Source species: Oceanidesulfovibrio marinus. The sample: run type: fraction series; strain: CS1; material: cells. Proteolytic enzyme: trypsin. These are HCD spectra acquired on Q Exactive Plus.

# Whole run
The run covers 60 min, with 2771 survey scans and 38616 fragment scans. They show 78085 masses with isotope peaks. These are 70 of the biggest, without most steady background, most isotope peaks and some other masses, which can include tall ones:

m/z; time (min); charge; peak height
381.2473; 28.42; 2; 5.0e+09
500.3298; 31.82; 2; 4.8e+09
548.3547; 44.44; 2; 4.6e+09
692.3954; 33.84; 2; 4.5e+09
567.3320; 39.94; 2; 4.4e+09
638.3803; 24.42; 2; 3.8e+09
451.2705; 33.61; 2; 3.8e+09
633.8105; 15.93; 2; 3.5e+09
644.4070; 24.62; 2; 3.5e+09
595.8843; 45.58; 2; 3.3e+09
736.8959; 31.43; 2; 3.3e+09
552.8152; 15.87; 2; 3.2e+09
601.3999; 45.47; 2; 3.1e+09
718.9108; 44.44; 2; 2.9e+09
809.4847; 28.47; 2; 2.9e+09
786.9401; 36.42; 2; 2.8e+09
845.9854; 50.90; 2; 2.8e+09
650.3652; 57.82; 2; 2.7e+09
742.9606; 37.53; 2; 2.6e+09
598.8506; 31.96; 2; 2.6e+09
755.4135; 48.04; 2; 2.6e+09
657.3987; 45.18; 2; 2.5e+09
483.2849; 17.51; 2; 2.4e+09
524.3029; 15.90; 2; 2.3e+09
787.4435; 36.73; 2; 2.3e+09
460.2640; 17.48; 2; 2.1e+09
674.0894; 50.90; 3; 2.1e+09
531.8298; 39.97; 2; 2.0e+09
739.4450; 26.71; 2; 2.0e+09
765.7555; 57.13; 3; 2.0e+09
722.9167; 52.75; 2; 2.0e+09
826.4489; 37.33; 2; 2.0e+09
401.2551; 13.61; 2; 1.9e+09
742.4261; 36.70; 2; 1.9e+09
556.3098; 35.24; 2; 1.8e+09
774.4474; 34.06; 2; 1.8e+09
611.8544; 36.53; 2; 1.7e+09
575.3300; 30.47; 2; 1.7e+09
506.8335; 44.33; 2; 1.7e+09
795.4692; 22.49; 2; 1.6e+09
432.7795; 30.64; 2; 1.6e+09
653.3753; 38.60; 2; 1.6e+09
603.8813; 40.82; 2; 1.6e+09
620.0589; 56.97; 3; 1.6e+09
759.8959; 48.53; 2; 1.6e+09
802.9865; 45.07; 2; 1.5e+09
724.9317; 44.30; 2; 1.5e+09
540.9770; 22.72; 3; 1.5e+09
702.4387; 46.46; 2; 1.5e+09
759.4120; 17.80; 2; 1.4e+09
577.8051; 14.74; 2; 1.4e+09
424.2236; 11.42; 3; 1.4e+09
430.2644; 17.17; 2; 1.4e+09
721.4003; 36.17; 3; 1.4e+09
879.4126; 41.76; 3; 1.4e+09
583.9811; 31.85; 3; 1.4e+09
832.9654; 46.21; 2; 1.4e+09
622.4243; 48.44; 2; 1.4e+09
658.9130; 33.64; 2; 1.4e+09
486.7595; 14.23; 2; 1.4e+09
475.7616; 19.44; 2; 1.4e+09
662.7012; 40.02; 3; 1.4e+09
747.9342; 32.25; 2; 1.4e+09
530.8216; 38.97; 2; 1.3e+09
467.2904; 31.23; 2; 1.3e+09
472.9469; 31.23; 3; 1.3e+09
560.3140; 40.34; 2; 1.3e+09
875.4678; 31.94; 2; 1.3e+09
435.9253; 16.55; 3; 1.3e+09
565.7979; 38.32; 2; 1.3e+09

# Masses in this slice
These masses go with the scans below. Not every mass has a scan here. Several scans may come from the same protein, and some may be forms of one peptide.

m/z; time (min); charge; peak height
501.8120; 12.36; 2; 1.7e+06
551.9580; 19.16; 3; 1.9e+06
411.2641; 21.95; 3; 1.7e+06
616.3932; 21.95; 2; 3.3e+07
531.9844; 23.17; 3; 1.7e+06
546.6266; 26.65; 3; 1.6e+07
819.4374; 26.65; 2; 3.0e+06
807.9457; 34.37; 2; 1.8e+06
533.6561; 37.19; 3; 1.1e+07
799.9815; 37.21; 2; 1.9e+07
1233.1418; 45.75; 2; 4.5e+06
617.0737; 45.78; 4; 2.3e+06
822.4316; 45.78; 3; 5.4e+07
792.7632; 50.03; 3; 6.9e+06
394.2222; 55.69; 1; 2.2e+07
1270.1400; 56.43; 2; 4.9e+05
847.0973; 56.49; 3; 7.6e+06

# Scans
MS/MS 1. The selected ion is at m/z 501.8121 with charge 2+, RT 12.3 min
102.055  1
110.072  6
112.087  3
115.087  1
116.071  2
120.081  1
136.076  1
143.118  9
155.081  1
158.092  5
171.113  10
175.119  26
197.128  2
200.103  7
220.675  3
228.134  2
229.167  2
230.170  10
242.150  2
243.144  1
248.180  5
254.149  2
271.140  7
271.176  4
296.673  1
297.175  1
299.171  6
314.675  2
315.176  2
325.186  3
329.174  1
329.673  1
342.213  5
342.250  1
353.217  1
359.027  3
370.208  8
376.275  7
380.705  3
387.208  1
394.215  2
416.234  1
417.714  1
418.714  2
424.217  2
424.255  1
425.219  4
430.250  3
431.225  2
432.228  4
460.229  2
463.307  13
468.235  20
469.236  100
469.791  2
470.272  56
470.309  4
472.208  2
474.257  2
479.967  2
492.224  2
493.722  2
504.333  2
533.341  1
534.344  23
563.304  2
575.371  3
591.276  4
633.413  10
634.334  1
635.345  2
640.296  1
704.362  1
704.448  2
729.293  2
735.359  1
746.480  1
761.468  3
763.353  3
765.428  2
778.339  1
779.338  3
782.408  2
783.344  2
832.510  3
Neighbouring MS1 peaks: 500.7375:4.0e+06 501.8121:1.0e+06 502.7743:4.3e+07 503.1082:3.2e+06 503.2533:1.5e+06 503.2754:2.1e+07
Interpreted peaks: 376.275 [y1 +K(+229.16)] | 463.307 [y2 +S] | 534.344 [y3 +A] | 633.413 [y4 +V] | 704.448 [y5 +A] | 761.468 [y6 +G] | 832.510 [y7 +A] | 171.113 [b2 +AV] | 242.150 [b3 +A] | 299.171 [b4 +G] | 370.208 [b5 +A] | 143.118 [a2] | 271.176 [a4] | 342.213 [a5] | 200.103 [int AGA] | 228.134 [int VAG] | 230.170 [cleaved tag]
ID: AVAGAVASK(+229.16), very high
From: NAD-dependent succinate-semialdehyde dehydrogenase (E8L03_12725, A0ABX6NGP5)

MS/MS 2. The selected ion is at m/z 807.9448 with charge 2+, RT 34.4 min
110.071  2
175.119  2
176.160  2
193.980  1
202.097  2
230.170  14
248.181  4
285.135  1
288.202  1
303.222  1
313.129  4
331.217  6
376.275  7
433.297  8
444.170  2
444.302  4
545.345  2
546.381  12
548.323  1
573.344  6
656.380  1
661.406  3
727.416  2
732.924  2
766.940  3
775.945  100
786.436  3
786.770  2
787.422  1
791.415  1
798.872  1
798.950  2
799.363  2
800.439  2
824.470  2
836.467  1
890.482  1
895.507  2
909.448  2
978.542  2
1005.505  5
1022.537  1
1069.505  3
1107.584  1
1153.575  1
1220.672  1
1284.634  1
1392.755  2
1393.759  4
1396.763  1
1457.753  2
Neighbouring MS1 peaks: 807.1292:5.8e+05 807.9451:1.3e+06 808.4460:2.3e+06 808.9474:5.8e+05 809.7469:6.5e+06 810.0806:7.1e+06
Interpreted peaks: 376.275 [y1 +K(+229.16)] | 433.297 [y2 +G] | 546.381 [y3 +I] | 661.406 [y4 +D] | 824.470 [y5 +Y] | 895.507 [y6 +A] | 331.217 [b1 +(+229.16)-T] | 444.302 [b2 +L] | 573.344 [b3 +E] | 791.415 [b5 +M(+15.99)A] | 1069.505 [b7 +YD] | 978.542 [y7-CH4SO] | 1107.584 [y8-CH4SO] | 1153.575 [y8-H2O] | 1220.672 [y9-CH4SO] | 656.380 [b4-CH4SO] | 727.416 [b5-CH4SO] | 890.482 [b6-CH4SO] | 1005.505 [b7-CH4SO] | 303.222 [a1] | 545.345 [a3] | 775.945 [precursor-CH4SO++] | 230.170 [cleaved tag]
ID: (+229.16)-TLEM(+15.99)AYDIGK(+229.16), very high
From: AmmeMemoRadiSam system radical SAM enzyme (amrS, A0A6P1ZC42)

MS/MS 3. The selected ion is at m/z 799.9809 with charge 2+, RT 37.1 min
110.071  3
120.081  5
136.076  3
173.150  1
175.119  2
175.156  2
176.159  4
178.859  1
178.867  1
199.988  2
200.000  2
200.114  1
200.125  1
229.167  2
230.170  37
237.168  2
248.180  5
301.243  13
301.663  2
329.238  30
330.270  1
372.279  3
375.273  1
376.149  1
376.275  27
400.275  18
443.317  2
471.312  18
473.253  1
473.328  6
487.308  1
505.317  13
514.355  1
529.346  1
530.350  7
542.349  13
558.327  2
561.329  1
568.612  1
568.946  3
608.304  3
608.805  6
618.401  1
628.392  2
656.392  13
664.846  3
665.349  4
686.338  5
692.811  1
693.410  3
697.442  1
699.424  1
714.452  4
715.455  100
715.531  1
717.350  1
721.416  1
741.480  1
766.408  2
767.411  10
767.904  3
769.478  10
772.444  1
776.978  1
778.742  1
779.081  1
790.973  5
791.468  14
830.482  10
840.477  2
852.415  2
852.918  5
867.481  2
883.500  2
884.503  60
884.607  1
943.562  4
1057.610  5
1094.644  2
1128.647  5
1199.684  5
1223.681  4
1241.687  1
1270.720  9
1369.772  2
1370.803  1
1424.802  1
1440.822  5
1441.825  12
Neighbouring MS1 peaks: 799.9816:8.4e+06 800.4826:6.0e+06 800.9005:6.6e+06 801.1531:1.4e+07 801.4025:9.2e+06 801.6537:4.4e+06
Interpreted peaks: 376.275 [y1 +K(+229.16)] | 505.317 [y2 +E] | 618.401 [y3 +I] | 715.455 [y4 +P] | 830.482 [y5 +D] | 943.562 [y6 +L] | 1057.610 [y7 +N] | 1128.647 [y8 +A] | 1199.684 [y9 +A] | 1270.720 [y10 +A] | 329.238 [b1 +(+229.16)-V] | 400.275 [b2 +A] | 471.312 [b3 +A] | 542.349 [b4 +A] | 656.392 [b5 +N] | 769.478 [b6 +L] | 884.503 [b7 +D] | 1094.644 [b9 +PI] | 1223.681 [b10 +E] | 487.308 [y2-H2O] | 697.442 [y4-H2O] | 867.481 [b7-NH3] | 301.243 [a1] | 372.279 [a2] | 443.317 [a3] | 514.355 [a4] | 741.480 [a6] | 790.973 [precursor-H2O++] | 791.468 [precursor-NH3++] | 230.170 [cleaved tag]
ID: (+229.16)-VAAANLDPIEK(+229.16), very high
From: AmmeMemoRadiSam system radical SAM enzyme (amrS, A0A6P1ZC42)

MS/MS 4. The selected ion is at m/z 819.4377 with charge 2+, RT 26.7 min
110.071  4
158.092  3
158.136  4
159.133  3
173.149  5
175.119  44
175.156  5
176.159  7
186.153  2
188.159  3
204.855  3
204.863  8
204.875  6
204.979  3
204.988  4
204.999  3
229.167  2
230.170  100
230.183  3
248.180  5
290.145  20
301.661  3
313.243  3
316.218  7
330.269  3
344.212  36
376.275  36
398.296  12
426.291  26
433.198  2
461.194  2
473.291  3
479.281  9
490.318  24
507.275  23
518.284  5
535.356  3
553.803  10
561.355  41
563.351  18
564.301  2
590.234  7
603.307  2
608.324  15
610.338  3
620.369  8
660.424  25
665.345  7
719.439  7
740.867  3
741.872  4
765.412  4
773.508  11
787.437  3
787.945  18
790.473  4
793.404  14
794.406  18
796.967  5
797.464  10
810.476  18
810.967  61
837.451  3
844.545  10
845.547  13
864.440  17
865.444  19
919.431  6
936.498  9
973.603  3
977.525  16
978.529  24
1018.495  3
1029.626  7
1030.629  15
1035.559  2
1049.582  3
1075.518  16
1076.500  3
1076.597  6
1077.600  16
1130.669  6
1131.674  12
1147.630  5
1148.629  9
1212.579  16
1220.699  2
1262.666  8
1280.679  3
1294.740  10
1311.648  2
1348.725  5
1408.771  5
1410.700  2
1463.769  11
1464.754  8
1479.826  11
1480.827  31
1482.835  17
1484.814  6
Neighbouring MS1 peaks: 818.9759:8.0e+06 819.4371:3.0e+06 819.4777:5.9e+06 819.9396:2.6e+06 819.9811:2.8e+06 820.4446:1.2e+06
Interpreted peaks: 175.119 [y1 +R] | 290.145 [y2 +D] | 603.307 [y5 +ALE] | 919.431 [y8 +AMN] | 1018.495 [y9 +V] | 1075.518 [y10 +G] | 1212.579 [y11 +H] | 1311.648 [y12 +V] | 426.291 [b2 +(+229.16)-PV] | 563.351 [b3 +H] | 620.369 [b4 +G] | 719.439 [b5 +V] | 790.473 [b6 +A] | 1035.559 [b8 +MN] | 518.284 [b8++] | 553.803 [b9++ +A] | 610.338 [b10++ +L] | 1348.725 [b11 +E] | 158.092 [y1-NH3] | 398.296 [a2] | 535.356 [a3] | 110.071 [H immonium] | 230.170 [cleaved tag]
ID: (+229.16)-PVHGVAMNALEDR, very high
From: AmmeMemoRadiSam system radical SAM enzyme (amrS, A0A6P1ZC42)

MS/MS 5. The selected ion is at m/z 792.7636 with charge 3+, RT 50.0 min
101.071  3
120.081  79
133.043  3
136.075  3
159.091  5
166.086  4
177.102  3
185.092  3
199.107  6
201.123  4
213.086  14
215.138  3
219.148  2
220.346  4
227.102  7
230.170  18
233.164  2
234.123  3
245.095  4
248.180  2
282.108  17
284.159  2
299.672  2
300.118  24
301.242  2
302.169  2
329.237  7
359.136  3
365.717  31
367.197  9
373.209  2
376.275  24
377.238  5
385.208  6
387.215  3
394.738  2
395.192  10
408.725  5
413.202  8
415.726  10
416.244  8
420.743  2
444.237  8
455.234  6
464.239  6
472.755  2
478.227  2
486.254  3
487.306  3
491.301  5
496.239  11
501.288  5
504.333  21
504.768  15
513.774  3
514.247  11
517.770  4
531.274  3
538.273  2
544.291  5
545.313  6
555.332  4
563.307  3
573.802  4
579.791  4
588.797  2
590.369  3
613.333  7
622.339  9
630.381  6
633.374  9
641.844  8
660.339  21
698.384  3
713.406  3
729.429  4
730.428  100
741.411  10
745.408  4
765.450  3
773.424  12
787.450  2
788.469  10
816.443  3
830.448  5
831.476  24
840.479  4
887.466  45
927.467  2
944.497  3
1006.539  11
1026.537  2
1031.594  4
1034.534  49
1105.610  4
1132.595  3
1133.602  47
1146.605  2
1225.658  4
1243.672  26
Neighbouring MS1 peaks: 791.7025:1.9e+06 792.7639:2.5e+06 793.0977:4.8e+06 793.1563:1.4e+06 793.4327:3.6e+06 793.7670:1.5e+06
Interpreted peaks: 376.275 [y1 +K(+229.16)] | 504.333 [y2 +Q] | 633.374 [y3 +E] | 730.428 [y4 +P] | 365.717 [y4++] | 831.476 [y5 +T] | 416.244 [y5++] | 1031.594 [y7 +SL] | 1243.672 [y9 +PD] | 622.339 [y9++] | 745.408 [y11++ +FV] | 545.313 [b3 +(+229.16)-SLD] | 660.339 [b4 +D] | 773.424 [b5 +I] | 830.448 [b6 +G] | 887.466 [b7 +G] | 1034.534 [b8 +F] | 1133.602 [b9 +V] | 487.306 [y2-NH3] | 713.406 [y4-NH3] | 1225.658 [y9-H2O] | 613.333 [y9-H2O++] | 1006.539 [a8] | 1105.610 [a9] | 185.092 [int PD-CO] | 199.107 [int TP] | 201.123 [int SL] | 213.086 [int PD] | 215.138 [int LT] | 227.102 [int PE] | 282.108 [int PDS-H2O] | 284.159 [int SLT-H2O] | 300.118 [int PDS] | 302.169 [int SLT] | 413.202 [int PDSL] | 514.247 [int PDSLT] | 101.071 [Q immonium] | 120.081 [F immonium] | 230.170 [cleaved tag]
ID: (+229.16)-SLDDIGGFVPDSLTPEQK(+229.16), very high
From: Lytic murein transglycosylase (E8L03_16555, A0ABX6NIH7)

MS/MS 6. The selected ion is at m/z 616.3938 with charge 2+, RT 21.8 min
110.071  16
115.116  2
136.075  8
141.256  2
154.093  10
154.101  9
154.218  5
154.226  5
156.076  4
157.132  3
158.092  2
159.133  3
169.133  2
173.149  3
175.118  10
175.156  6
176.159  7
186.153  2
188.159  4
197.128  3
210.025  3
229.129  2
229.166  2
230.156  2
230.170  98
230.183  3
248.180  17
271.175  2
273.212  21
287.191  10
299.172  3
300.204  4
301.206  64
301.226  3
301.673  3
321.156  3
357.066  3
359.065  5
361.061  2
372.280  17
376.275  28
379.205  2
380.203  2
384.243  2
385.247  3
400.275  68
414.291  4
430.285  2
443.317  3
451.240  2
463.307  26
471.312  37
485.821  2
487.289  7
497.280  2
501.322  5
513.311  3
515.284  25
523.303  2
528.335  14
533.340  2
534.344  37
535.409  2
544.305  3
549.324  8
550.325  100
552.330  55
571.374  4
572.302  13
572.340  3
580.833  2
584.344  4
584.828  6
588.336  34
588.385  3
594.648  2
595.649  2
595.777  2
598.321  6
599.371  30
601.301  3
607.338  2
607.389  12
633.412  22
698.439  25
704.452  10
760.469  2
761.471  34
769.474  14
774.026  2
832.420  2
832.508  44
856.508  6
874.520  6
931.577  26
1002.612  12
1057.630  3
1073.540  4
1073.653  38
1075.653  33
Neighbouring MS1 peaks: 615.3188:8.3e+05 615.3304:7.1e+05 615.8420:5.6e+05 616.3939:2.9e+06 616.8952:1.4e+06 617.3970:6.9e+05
Against scan 1, this peptide measures about 229.16 Da heavier. The peaks in common include that scan's y1, y2, y3, y4, y5, y6 and y7. Moved by the same mass: scan 1's b2 to 400.275, b3 to 471.312, b4 to 528.335, b5 to 599.371.
Interpreted peaks: 376.275 [y1 +K(+229.16)] | 463.307 [y2 +S] | 534.344 [y3 +A] | 633.412 [y4 +V] | 704.452 [y5 +A] | 761.471 [y6 +G] | 832.508 [y7 +A] | 931.577 [y8 +V] | 301.206 [b1 +(+229.16)-A] | 400.275 [b2 +V] | 471.312 [b3 +A] | 528.335 [b4 +G] | 599.371 [b5 +A] | 698.439 [b6 +V] | 769.474 [b7 +A] | 856.508 [b8 +S] | 273.212 [a1] | 372.280 [a2] | 443.317 [a3] | 571.374 [a5] | 607.389 [precursor-H2O++] | 299.172 [int VAGA] | 230.170 [cleaved tag]
ID: (+229.16)-AVAGAVASK(+229.16), very high
From: NAD-dependent succinate-semialdehyde dehydrogenase (E8L03_12725, A0ABX6NGP5)

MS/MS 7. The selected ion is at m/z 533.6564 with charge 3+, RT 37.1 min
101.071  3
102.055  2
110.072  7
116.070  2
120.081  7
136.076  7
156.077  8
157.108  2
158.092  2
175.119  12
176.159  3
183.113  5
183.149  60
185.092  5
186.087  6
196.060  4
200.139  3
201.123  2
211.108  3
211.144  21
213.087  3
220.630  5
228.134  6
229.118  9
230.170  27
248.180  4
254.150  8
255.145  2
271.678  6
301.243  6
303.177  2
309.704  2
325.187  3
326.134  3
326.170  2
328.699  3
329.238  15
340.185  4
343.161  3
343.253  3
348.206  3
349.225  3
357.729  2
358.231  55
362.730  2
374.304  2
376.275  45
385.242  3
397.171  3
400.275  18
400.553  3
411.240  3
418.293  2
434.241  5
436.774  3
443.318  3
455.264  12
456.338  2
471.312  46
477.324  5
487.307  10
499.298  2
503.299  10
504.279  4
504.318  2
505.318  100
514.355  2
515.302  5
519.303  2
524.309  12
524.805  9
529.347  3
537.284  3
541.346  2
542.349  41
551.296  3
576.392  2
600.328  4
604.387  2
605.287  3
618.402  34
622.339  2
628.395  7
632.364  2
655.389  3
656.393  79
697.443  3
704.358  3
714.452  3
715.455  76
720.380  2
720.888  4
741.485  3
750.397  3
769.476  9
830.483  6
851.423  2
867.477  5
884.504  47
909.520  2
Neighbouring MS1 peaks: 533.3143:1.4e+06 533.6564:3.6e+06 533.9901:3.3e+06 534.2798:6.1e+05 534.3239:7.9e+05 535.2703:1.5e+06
The same neutral mass as scan 3, in a different charge state and at about the same time. The peaks in common include scan 3's b5, b6, b7, y1, y2, y3, y4 and y5.
Interpreted peaks: 376.275 [y1 +K(+229.16)] | 505.318 [y2 +E] | 618.402 [y3 +I] | 309.704 [y3++] | 715.455 [y4 +P] | 358.231 [y4++] | 830.483 [y5 +D] | 329.238 [b1 +(+229.16)-V] | 400.275 [b2 +A] | 471.312 [b3 +A] | 542.349 [b4 +A] | 656.393 [b5 +N] | 769.476 [b6 +L] | 884.504 [b7 +D] | 487.307 [y2-H2O] | 697.443 [y4-H2O] | 349.225 [y4-H2O++] | 867.477 [b7-NH3] | 301.243 [a1] | 443.318 [a3] | 514.355 [a4] | 628.395 [a5] | 741.485 [a6] | 158.092 [int AN-CO] | 183.149 [int PI-CO] | 185.092 [int DP-CO] | 186.087 [int AN] | 200.139 [int NL-CO] | 201.123 [int LD-CO] | 211.144 [int PI] | 213.087 [int DP] | 228.134 [int NL] | 229.118 [int LD] | 326.170 [int LDP] | 340.185 [int PIE] | 343.161 [int NLD] | 102.055 [E immonium] | 230.170 [cleaved tag]
ID: (+229.16)-VAAANLDPIEK(+229.16), very high
From: AmmeMemoRadiSam system radical SAM enzyme (amrS, A0A6P1ZC42)

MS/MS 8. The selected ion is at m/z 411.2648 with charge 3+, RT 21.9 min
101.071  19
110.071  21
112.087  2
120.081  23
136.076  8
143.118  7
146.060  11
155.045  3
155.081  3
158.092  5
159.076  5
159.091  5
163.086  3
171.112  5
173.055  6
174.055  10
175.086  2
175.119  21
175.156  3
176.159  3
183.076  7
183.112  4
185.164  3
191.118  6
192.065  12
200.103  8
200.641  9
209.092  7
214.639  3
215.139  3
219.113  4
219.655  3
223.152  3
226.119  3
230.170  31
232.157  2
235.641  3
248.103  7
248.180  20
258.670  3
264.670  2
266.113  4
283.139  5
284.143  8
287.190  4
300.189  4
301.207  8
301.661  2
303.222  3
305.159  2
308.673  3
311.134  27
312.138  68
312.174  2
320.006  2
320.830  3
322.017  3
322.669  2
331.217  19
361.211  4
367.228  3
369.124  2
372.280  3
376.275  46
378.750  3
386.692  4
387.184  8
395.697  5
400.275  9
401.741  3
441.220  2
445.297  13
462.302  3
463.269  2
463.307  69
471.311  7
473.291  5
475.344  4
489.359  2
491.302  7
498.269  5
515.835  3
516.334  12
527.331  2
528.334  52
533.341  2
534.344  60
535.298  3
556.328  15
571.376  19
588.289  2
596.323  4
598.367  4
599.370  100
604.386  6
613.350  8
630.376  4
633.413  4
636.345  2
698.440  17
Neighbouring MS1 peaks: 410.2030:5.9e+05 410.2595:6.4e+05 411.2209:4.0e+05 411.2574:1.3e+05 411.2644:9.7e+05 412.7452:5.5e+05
The same neutral mass as scan 6, at another charge and at about the same time. The peaks in common include that scan's b3, b4, b5, b6, y1, y2, y3 and y4.
Interpreted peaks: 376.275 [y1 +K(+229.16)] | 463.307 [y2 +S] | 232.157 [y2++] | 534.344 [y3 +A] | 633.413 [y4 +V] | 301.207 [b1 +(+229.16)-A] | 400.275 [b2 +V] | 471.311 [b3 +A] | 528.334 [b4 +G] | 599.370 [b5 +A] | 698.440 [b6 +V] | 445.297 [y2-H2O] | 223.152 [y2-H2O++] | 516.334 [y3-H2O] | 258.670 [y3-H2O++] | 372.280 [a2] | 571.376 [a5] | 143.118 [int VA-CO] | 159.076 [int AS] | 171.112 [int VA] | 200.103 [int AGA] | 230.170 [cleaved tag]
ID: (+229.16)-AVAGAVASK(+229.16), very high
From: NAD-dependent succinate-semialdehyde dehydrogenase (E8L03_12725, A0ABX6NGP5)

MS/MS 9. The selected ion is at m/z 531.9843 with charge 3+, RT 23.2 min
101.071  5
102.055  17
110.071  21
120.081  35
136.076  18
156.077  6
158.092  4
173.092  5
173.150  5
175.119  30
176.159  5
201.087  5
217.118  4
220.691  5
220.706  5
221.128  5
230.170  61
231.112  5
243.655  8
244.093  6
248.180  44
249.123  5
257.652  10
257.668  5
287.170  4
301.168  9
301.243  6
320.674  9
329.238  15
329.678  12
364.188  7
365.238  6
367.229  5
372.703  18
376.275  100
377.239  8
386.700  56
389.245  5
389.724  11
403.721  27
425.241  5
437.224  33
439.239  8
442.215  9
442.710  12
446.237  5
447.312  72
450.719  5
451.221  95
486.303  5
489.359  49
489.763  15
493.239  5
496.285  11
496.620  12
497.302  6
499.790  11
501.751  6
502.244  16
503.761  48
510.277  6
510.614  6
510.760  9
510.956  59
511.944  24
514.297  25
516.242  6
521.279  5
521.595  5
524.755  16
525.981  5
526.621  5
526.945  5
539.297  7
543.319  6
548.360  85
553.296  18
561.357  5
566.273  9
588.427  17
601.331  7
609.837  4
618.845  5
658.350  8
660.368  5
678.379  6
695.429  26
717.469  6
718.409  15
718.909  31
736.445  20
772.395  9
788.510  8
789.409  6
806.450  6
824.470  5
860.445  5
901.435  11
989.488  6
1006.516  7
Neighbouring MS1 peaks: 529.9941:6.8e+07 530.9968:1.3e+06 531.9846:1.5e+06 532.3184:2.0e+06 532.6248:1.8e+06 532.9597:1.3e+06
Interpreted peaks: 376.275 [y1 +K(+229.16)] | 489.359 [y2 +L] | 588.427 [y3 +V] | 717.469 [y4 +E] | 788.510 [y5 +A] | 257.668 [b2++ +(+229.16)-RQ] | 403.721 [b4++ +YE] | 439.239 [b5++ +A] | 1006.516 [b6 +E] | 503.761 [b6++] | 553.296 [b7++ +V] | 609.837 [b8++ +L] | 497.302 [b2-NH3] | 660.368 [b3-NH3] | 789.409 [b4-NH3] | 860.445 [b5-NH3] | 989.488 [b6-NH3] | 525.981 [precursor-H2O+++] | 101.071 [Q immonium] | 102.055 [E immonium] | 136.076 [Y immonium] | 230.170 [cleaved tag]
ID: (+229.16)-RQYEAEVLK(+229.16), very high
From: Uncharacterized protein (DQK91_13400, A0A6P1ZHU7)
Probable co-eluting peptide: (+229.16)-FHSGNEFTAK(+229.16) [z=3] - 447.312 [y2] | 514.297 [b2] | 548.360 [y3] | 601.331 [b3] | 658.350 [b4] | 695.429 [y4] | 772.395 [b5] | 824.470 [y5] | 901.435 [b6]

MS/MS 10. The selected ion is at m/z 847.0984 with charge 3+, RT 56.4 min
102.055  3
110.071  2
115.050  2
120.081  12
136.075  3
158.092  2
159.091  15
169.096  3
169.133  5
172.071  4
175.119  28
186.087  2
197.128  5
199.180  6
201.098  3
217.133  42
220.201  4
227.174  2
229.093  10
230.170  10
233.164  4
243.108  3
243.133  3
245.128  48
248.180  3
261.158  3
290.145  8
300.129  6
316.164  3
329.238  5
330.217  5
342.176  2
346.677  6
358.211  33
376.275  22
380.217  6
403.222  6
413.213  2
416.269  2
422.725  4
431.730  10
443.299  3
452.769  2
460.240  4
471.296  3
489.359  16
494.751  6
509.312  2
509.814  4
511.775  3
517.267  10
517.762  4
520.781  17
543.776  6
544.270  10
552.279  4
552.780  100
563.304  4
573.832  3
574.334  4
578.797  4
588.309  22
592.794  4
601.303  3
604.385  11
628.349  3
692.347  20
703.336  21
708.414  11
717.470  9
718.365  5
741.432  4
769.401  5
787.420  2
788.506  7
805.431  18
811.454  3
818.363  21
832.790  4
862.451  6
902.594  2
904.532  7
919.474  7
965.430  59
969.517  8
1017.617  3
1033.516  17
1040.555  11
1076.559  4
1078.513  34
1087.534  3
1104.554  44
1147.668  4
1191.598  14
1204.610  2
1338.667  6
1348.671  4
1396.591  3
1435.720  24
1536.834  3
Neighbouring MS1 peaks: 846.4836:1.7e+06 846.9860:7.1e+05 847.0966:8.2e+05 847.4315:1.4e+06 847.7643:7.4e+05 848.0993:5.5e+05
Interpreted peaks: 175.119 [y1 +R] | 290.145 [y2 +D] | 517.267 [y4 +NL] | 588.309 [y5 +A] | 703.336 [y6 +D] | 818.363 [y7 +D] | 965.430 [y8 +F] | 1078.513 [y9 +I] | 1191.598 [y10 +L] | 1338.667 [y11 +F] | 1435.720 [y12 +P] | 718.365 [y12++] | 329.238 [b1 +(+229.16)-V] | 416.269 [b2 +S] | 563.304 [b3 +M(+15.99)] | 692.347 [b4 +E] | 805.431 [b5 +L] | 862.451 [b6 +G] | 919.474 [b7 +G] | 1033.516 [b8 +N] | 1104.554 [b9 +A] | 1348.671 [b11 +PF] | 158.092 [y1-NH3] | 628.349 [b4-CH4SO] | 741.432 [b5-CH4SO] | 787.420 [b5-H2O] | 969.517 [b8-CH4SO] | 1040.555 [b9-CH4SO] | 1087.534 [b9-NH3] | 1076.559 [a9] | 115.050 [int GG] | 169.096 [int AP] | 172.071 [int GN] | 186.087 [int NA] | 199.180 [int LI-CO] | 217.133 [int PF-CO] | 227.174 [int LI] | 229.093 [int GGN] | 233.164 [int FL-CO] | 243.108 [int GNA] | 243.133 [int EL] | 245.128 [int PF] | 261.158 [int FL] | 300.129 [int GGNA] | 316.164 [int APF] | 342.176 [int LGGN] | 358.211 [int PFL] | 471.296 [int PFLI] | 102.055 [E immonium] | 120.081 [F immonium] | 230.170 [cleaved tag]
ID: (+229.16)-VSM(+15.99)ELGGNAPFLIFDDANLDR, very high
From: NAD-dependent succinate-semialdehyde dehydrogenase (E8L03_12725, A0ABX6NGP5)

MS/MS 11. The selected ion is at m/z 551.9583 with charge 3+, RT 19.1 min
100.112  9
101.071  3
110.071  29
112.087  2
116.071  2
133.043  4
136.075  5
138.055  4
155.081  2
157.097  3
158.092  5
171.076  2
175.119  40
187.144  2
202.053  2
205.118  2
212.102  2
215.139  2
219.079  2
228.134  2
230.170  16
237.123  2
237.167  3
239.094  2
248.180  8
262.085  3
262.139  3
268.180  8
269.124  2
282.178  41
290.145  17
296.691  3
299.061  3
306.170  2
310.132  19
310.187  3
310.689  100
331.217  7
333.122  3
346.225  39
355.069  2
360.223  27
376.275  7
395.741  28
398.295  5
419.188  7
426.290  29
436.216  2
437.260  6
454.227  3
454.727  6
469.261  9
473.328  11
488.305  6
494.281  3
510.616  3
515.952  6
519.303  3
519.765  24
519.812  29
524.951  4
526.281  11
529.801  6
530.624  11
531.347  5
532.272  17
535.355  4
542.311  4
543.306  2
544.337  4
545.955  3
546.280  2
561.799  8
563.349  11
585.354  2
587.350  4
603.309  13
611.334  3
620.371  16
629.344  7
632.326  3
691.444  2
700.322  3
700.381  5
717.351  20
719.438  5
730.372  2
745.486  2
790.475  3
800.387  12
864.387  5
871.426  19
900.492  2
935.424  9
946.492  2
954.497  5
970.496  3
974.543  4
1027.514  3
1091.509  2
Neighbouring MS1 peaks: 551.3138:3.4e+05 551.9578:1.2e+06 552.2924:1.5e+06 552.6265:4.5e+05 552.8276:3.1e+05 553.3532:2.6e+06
Relative to scan 4, this peptide measures about 15.99 Da heavier. Shared peaks include that scan's b2, b3, b4, b5, b6, y1, y2 and y5. Moved by the same mass, divided by the ion's charge: that scan's b8++ to 526.281, b9++ to 561.799, y8 to 935.424, y10 to 1091.509.
Interpreted peaks: 175.119 [y1 +R] | 290.145 [y2 +D] | 419.188 [y3 +E] | 532.272 [y4 +L] | 603.309 [y5 +A] | 717.351 [y6 +N] | 864.387 [y7 +M(+15.99)] | 935.424 [y8 +A] | 1091.509 [y10 +GV] | 426.290 [b2 +(+229.16)-PV] | 563.349 [b3 +H] | 282.178 [b3++] | 620.371 [b4 +G] | 310.689 [b4++] | 719.438 [b5 +V] | 360.223 [b5++] | 790.475 [b6 +A] | 395.741 [b6++] | 469.261 [b7++ +M(+15.99)] | 526.281 [b8++ +N] | 561.799 [b9++ +A] | 158.092 [y1-NH3] | 700.322 [y6-NH3] | 800.387 [y7-CH4SO] | 871.426 [y8-CH4SO] | 970.496 [y9-CH4SO] | 1027.514 [y10-CH4SO] | 398.295 [a2] | 535.355 [a3] | 691.444 [a5] | 530.624 [precursor-CH4SO+++] | 545.955 [precursor-H2O+++] | 546.280 [precursor-NH3+++] | 157.097 [int GV] | 219.079 [int AM(+15.99)] | 228.134 [int GVA] | 262.085 [int M(+15.99)N] | 333.122 [int AM(+15.99)N] | 110.071 [H immonium] | 112.087 [R-NH3 immonium] | 230.170 [cleaved tag]
ID: (+229.16)-PVHGVAM(+15.99)NALEDR, very high
From: AmmeMemoRadiSam system radical SAM enzyme (amrS, A0A6P1ZC42)

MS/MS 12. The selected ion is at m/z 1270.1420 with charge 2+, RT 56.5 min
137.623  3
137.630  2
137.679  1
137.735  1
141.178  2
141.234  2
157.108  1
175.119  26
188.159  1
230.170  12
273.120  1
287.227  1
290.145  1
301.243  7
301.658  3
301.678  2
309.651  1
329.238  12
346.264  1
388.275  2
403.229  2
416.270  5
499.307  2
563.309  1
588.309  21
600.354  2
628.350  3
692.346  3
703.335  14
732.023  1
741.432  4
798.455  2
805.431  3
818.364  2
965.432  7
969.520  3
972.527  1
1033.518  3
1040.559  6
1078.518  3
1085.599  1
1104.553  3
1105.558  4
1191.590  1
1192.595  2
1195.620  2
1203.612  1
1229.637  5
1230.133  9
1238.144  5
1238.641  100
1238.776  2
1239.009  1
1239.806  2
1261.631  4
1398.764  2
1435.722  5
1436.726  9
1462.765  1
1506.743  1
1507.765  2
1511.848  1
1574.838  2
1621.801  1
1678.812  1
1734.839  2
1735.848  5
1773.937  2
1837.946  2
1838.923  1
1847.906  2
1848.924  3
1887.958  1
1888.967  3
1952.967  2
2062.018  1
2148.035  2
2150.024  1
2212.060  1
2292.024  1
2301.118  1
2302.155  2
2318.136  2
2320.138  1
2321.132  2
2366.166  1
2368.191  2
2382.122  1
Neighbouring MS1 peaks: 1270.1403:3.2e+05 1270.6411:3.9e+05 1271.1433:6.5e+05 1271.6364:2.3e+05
Same neutral mass as scan 10, in a different charge state and at about the same time. Recurring here: that scan's y2, y5, y6, y7, y8, y9, y10 and y12.
Interpreted peaks: 175.119 [y1 +R] | 290.145 [y2 +D] | 403.229 [y3 +L] | 588.309 [y5 +AN] | 703.335 [y6 +D] | 818.364 [y7 +D] | 965.432 [y8 +F] | 1078.518 [y9 +I] | 1191.590 [y10 +L] | 1435.722 [y12 +PF] | 1506.743 [y13 +A] | 1734.839 [y16 +GGN] | 1847.906 [y17 +L] | 329.238 [b1 +(+229.16)-V] | 416.270 [b2 +S] | 563.309 [b3 +M(+15.99)] | 692.346 [b4 +E] | 805.431 [b5 +L] | 1033.518 [b8 +GGN] | 1104.553 [b9 +A] | 1574.838 [b13] | 157.108 [y1-H2O] | 273.120 [y2-NH3] | 499.307 [b3-CH4SO] | 628.350 [b4-CH4SO] | 741.432 [b5-CH4SO] | 798.455 [b6-CH4SO] | 969.520 [b8-CH4SO] | 1040.559 [b9-CH4SO] | 1887.958 [b16-CH4SO] | 301.243 [a1] | 388.275 [a2] | 1238.144 [precursor-CH4SO++] | 1261.631 [precursor-NH3++] | 230.170 [cleaved tag] | 1105.558 [b9 isotope] | 1192.595 [y10 isotope] | 1848.924 [y17 isotope] | 1888.967 [b16-CH4SO isotope]
ID: (+229.16)-VSM(+15.99)ELGGNAPFLIFDDANLDR, very high
From: NAD-dependent succinate-semialdehyde dehydrogenase (E8L03_12725, A0ABX6NGP5)

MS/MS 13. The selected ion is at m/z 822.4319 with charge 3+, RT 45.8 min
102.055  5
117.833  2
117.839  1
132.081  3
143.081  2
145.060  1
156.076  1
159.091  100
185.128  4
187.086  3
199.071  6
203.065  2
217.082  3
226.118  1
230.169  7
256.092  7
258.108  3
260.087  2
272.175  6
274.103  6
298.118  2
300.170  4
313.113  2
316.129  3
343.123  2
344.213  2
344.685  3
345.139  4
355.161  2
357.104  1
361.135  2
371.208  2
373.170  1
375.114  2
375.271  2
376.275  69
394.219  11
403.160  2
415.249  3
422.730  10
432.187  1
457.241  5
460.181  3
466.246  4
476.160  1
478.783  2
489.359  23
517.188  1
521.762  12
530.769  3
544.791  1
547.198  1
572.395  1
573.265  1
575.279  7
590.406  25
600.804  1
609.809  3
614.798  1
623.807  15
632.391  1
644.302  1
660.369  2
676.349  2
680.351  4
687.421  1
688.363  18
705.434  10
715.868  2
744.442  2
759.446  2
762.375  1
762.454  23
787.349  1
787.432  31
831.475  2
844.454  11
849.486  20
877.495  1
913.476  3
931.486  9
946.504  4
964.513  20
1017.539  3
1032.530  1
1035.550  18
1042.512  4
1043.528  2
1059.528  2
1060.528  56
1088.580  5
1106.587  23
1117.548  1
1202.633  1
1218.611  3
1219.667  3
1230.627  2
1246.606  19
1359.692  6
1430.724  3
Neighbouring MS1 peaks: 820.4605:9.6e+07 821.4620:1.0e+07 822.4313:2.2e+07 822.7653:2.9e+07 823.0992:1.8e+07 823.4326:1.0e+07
Interpreted peaks: 376.275 [y1 +K(+229.16)] | 489.359 [y2 +I] | 590.406 [y3 +T] | 705.434 [y4 +D] | 762.454 [y5 +G] | 849.486 [y6 +S] | 964.513 [y7 +D] | 1035.550 [y8 +A] | 1106.587 [y9 +A] | 1219.667 [y10 +I] | 344.213 [b1 +(+229.16)-N] | 415.249 [b2 +A] | 575.279 [b3 +C(+57.02)] | 688.363 [b4 +L] | 787.432 [b5 +V] | 844.454 [b6 +G] | 931.486 [b7 +S] | 1060.528 [b8 +E] | 1246.606 [b9 +W] | 1359.692 [b10 +I] | 1430.724 [b11 +A] | 572.395 [y3-H2O] | 687.421 [y4-H2O] | 744.442 [y5-H2O] | 831.475 [y6-H2O] | 946.504 [y7-H2O] | 1017.539 [y8-H2O] | 1088.580 [y9-H2O] | 544.791 [y9-H2O++] | 913.476 [b7-H2O] | 1042.512 [b8-H2O] | 660.369 [a4] | 1032.530 [a8] | 1218.611 [a9] | 143.081 [int AA] | 145.060 [int GS] | 185.128 [int IA] | 199.071 [int SE-H2O] | 203.065 [int DS] | 217.082 [int SE] | 256.092 [int GSE-H2O] | 258.108 [int AAD] | 260.087 [int DSG] | 272.175 [int WI-CO] | 274.103 [int GSE] | 298.118 [int EW-H2O] | 300.170 [int WI] | 316.129 [int EW] | 345.139 [int AADS] | 361.135 [int SGDT] | 371.208 [int WIA] | 373.170 [int VGSE] | 375.114 [int DSGD] | 403.160 [int SEW] | 460.181 [int GSEW] | 102.055 [E immonium] | 159.091 [W immonium] | 230.169 [cleaved tag]
ID: (+229.16)-NAC(+57.02)LVGSEWIAADSGDTIK(+229.16), very high
From: NAD-dependent succinate-semialdehyde dehydrogenase (E8L03_12725, A0ABX6NGP5)

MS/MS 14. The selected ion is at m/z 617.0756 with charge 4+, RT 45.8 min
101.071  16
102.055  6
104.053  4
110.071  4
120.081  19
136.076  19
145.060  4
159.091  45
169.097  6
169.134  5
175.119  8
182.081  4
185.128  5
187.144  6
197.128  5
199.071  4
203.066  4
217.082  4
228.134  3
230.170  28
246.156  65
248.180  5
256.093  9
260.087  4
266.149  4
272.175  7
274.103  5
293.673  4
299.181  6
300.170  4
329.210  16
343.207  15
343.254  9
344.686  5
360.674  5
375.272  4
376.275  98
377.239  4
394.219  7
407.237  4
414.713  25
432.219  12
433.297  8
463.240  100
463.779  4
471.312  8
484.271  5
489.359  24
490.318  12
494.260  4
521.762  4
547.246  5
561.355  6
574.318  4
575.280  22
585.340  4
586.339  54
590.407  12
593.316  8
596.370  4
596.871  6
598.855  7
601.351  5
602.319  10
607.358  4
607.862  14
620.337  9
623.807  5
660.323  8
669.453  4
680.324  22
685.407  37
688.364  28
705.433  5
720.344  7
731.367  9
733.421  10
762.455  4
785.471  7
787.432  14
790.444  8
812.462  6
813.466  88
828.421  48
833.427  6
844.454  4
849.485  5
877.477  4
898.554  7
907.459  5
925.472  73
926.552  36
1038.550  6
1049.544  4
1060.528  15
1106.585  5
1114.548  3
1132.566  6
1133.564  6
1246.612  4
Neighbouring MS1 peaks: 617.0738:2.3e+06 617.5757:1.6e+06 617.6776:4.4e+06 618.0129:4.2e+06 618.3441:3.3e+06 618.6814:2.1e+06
Same neutral mass as scan 13, in a different charge state and at about the same time. The peaks in common include that scan's b9, y1, y2, y3, y4, y5, y6 and y9.
Interpreted peaks: 376.275 [y1 +K(+229.16)] | 489.359 [y2 +I] | 590.407 [y3 +T] | 705.433 [y4 +D] | 762.455 [y5 +G] | 849.485 [y6 +S] | 1106.585 [y9 +AAD] | 575.280 [b3 +(+229.16)-NAC(+57.02)] | 688.364 [b4 +L] | 787.432 [b5 +V] | 844.454 [b6 +G] | 1060.528 [b8 +SE] | 1246.612 [b9 +W] | 256.093 [int GSE-H2O] | 260.087 [int DSG] | 274.103 [int GSE] | 102.055 [E immonium] | 159.091 [W immonium] | 230.170 [cleaved tag]
ID: (+229.16)-NAC(+57.02)LVGSEWIAADSGDTIK(+229.16), very high
From: NAD-dependent succinate-semialdehyde dehydrogenase (E8L03_12725, A0ABX6NGP5)

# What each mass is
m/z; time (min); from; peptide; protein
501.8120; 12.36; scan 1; AVAGAVASK(+229.16); NAD-dependent succinate-semialdehyde dehydrogenase (A0ABX6NGP5)
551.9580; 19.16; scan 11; (+229.16)-PVHGVAM(+15.99)NALEDR; amrS
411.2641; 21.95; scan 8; (+229.16)-AVAGAVASK(+229.16); NAD-dependent succinate-semialdehyde dehydrogenase (A0ABX6NGP5)
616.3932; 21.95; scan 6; (+229.16)-AVAGAVASK(+229.16); NAD-dependent succinate-semialdehyde dehydrogenase (A0ABX6NGP5)
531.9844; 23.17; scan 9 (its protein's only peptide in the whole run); (+229.16)-RQYEAEVLK(+229.16); Uncharacterized protein (A0A6P1ZHU7) (rests on one peptide)
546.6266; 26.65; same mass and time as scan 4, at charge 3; (+229.16)-PVHGVAMNALEDR; amrS
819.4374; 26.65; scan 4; (+229.16)-PVHGVAMNALEDR; amrS
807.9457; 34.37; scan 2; (+229.16)-TLEM(+15.99)AYDIGK(+229.16); amrS
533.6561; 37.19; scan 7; (+229.16)-VAAANLDPIEK(+229.16); amrS
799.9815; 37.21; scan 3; (+229.16)-VAAANLDPIEK(+229.16); amrS
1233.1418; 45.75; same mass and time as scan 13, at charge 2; (+229.16)-NAC(+57.02)LVGSEWIAADSGDTIK(+229.16); NAD-dependent succinate-semialdehyde dehydrogenase (A0ABX6NGP5)
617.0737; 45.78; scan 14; (+229.16)-NAC(+57.02)LVGSEWIAADSGDTIK(+229.16); NAD-dependent succinate-semialdehyde dehydrogenase (A0ABX6NGP5)
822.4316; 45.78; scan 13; (+229.16)-NAC(+57.02)LVGSEWIAADSGDTIK(+229.16); NAD-dependent succinate-semialdehyde dehydrogenase (A0ABX6NGP5)
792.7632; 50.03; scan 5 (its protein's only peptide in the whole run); (+229.16)-SLDDIGGFVPDSLTPEQK(+229.16); Lytic murein transglycosylase (A0ABX6NIH7) (rests on one peptide)
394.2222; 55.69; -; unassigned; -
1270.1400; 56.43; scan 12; (+229.16)-VSM(+15.99)ELGGNAPFLIFDDANLDR; NAD-dependent succinate-semialdehyde dehydrogenase (A0ABX6NGP5)
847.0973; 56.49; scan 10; (+229.16)-VSM(+15.99)ELGGNAPFLIFDDANLDR; NAD-dependent succinate-semialdehyde dehydrogenase (A0ABX6NGP5)

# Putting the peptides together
- Scans 1, 6, 8, 10, 12, 13 and 14: 3 peptides of NAD-dependent succinate-semialdehyde dehydrogenase (E8L03_12725, A0ABX6NGP5). These scans cover residues 11-29 and 252-281 of its 484 residues.
- Scans 2, 3, 4, 7 and 11: 3 peptides of AmmeMemoRadiSam system radical SAM enzyme (amrS, A0A6P1ZC42). These scans cover residues 52-62, 269-278 and 329-341 of its 344 residues.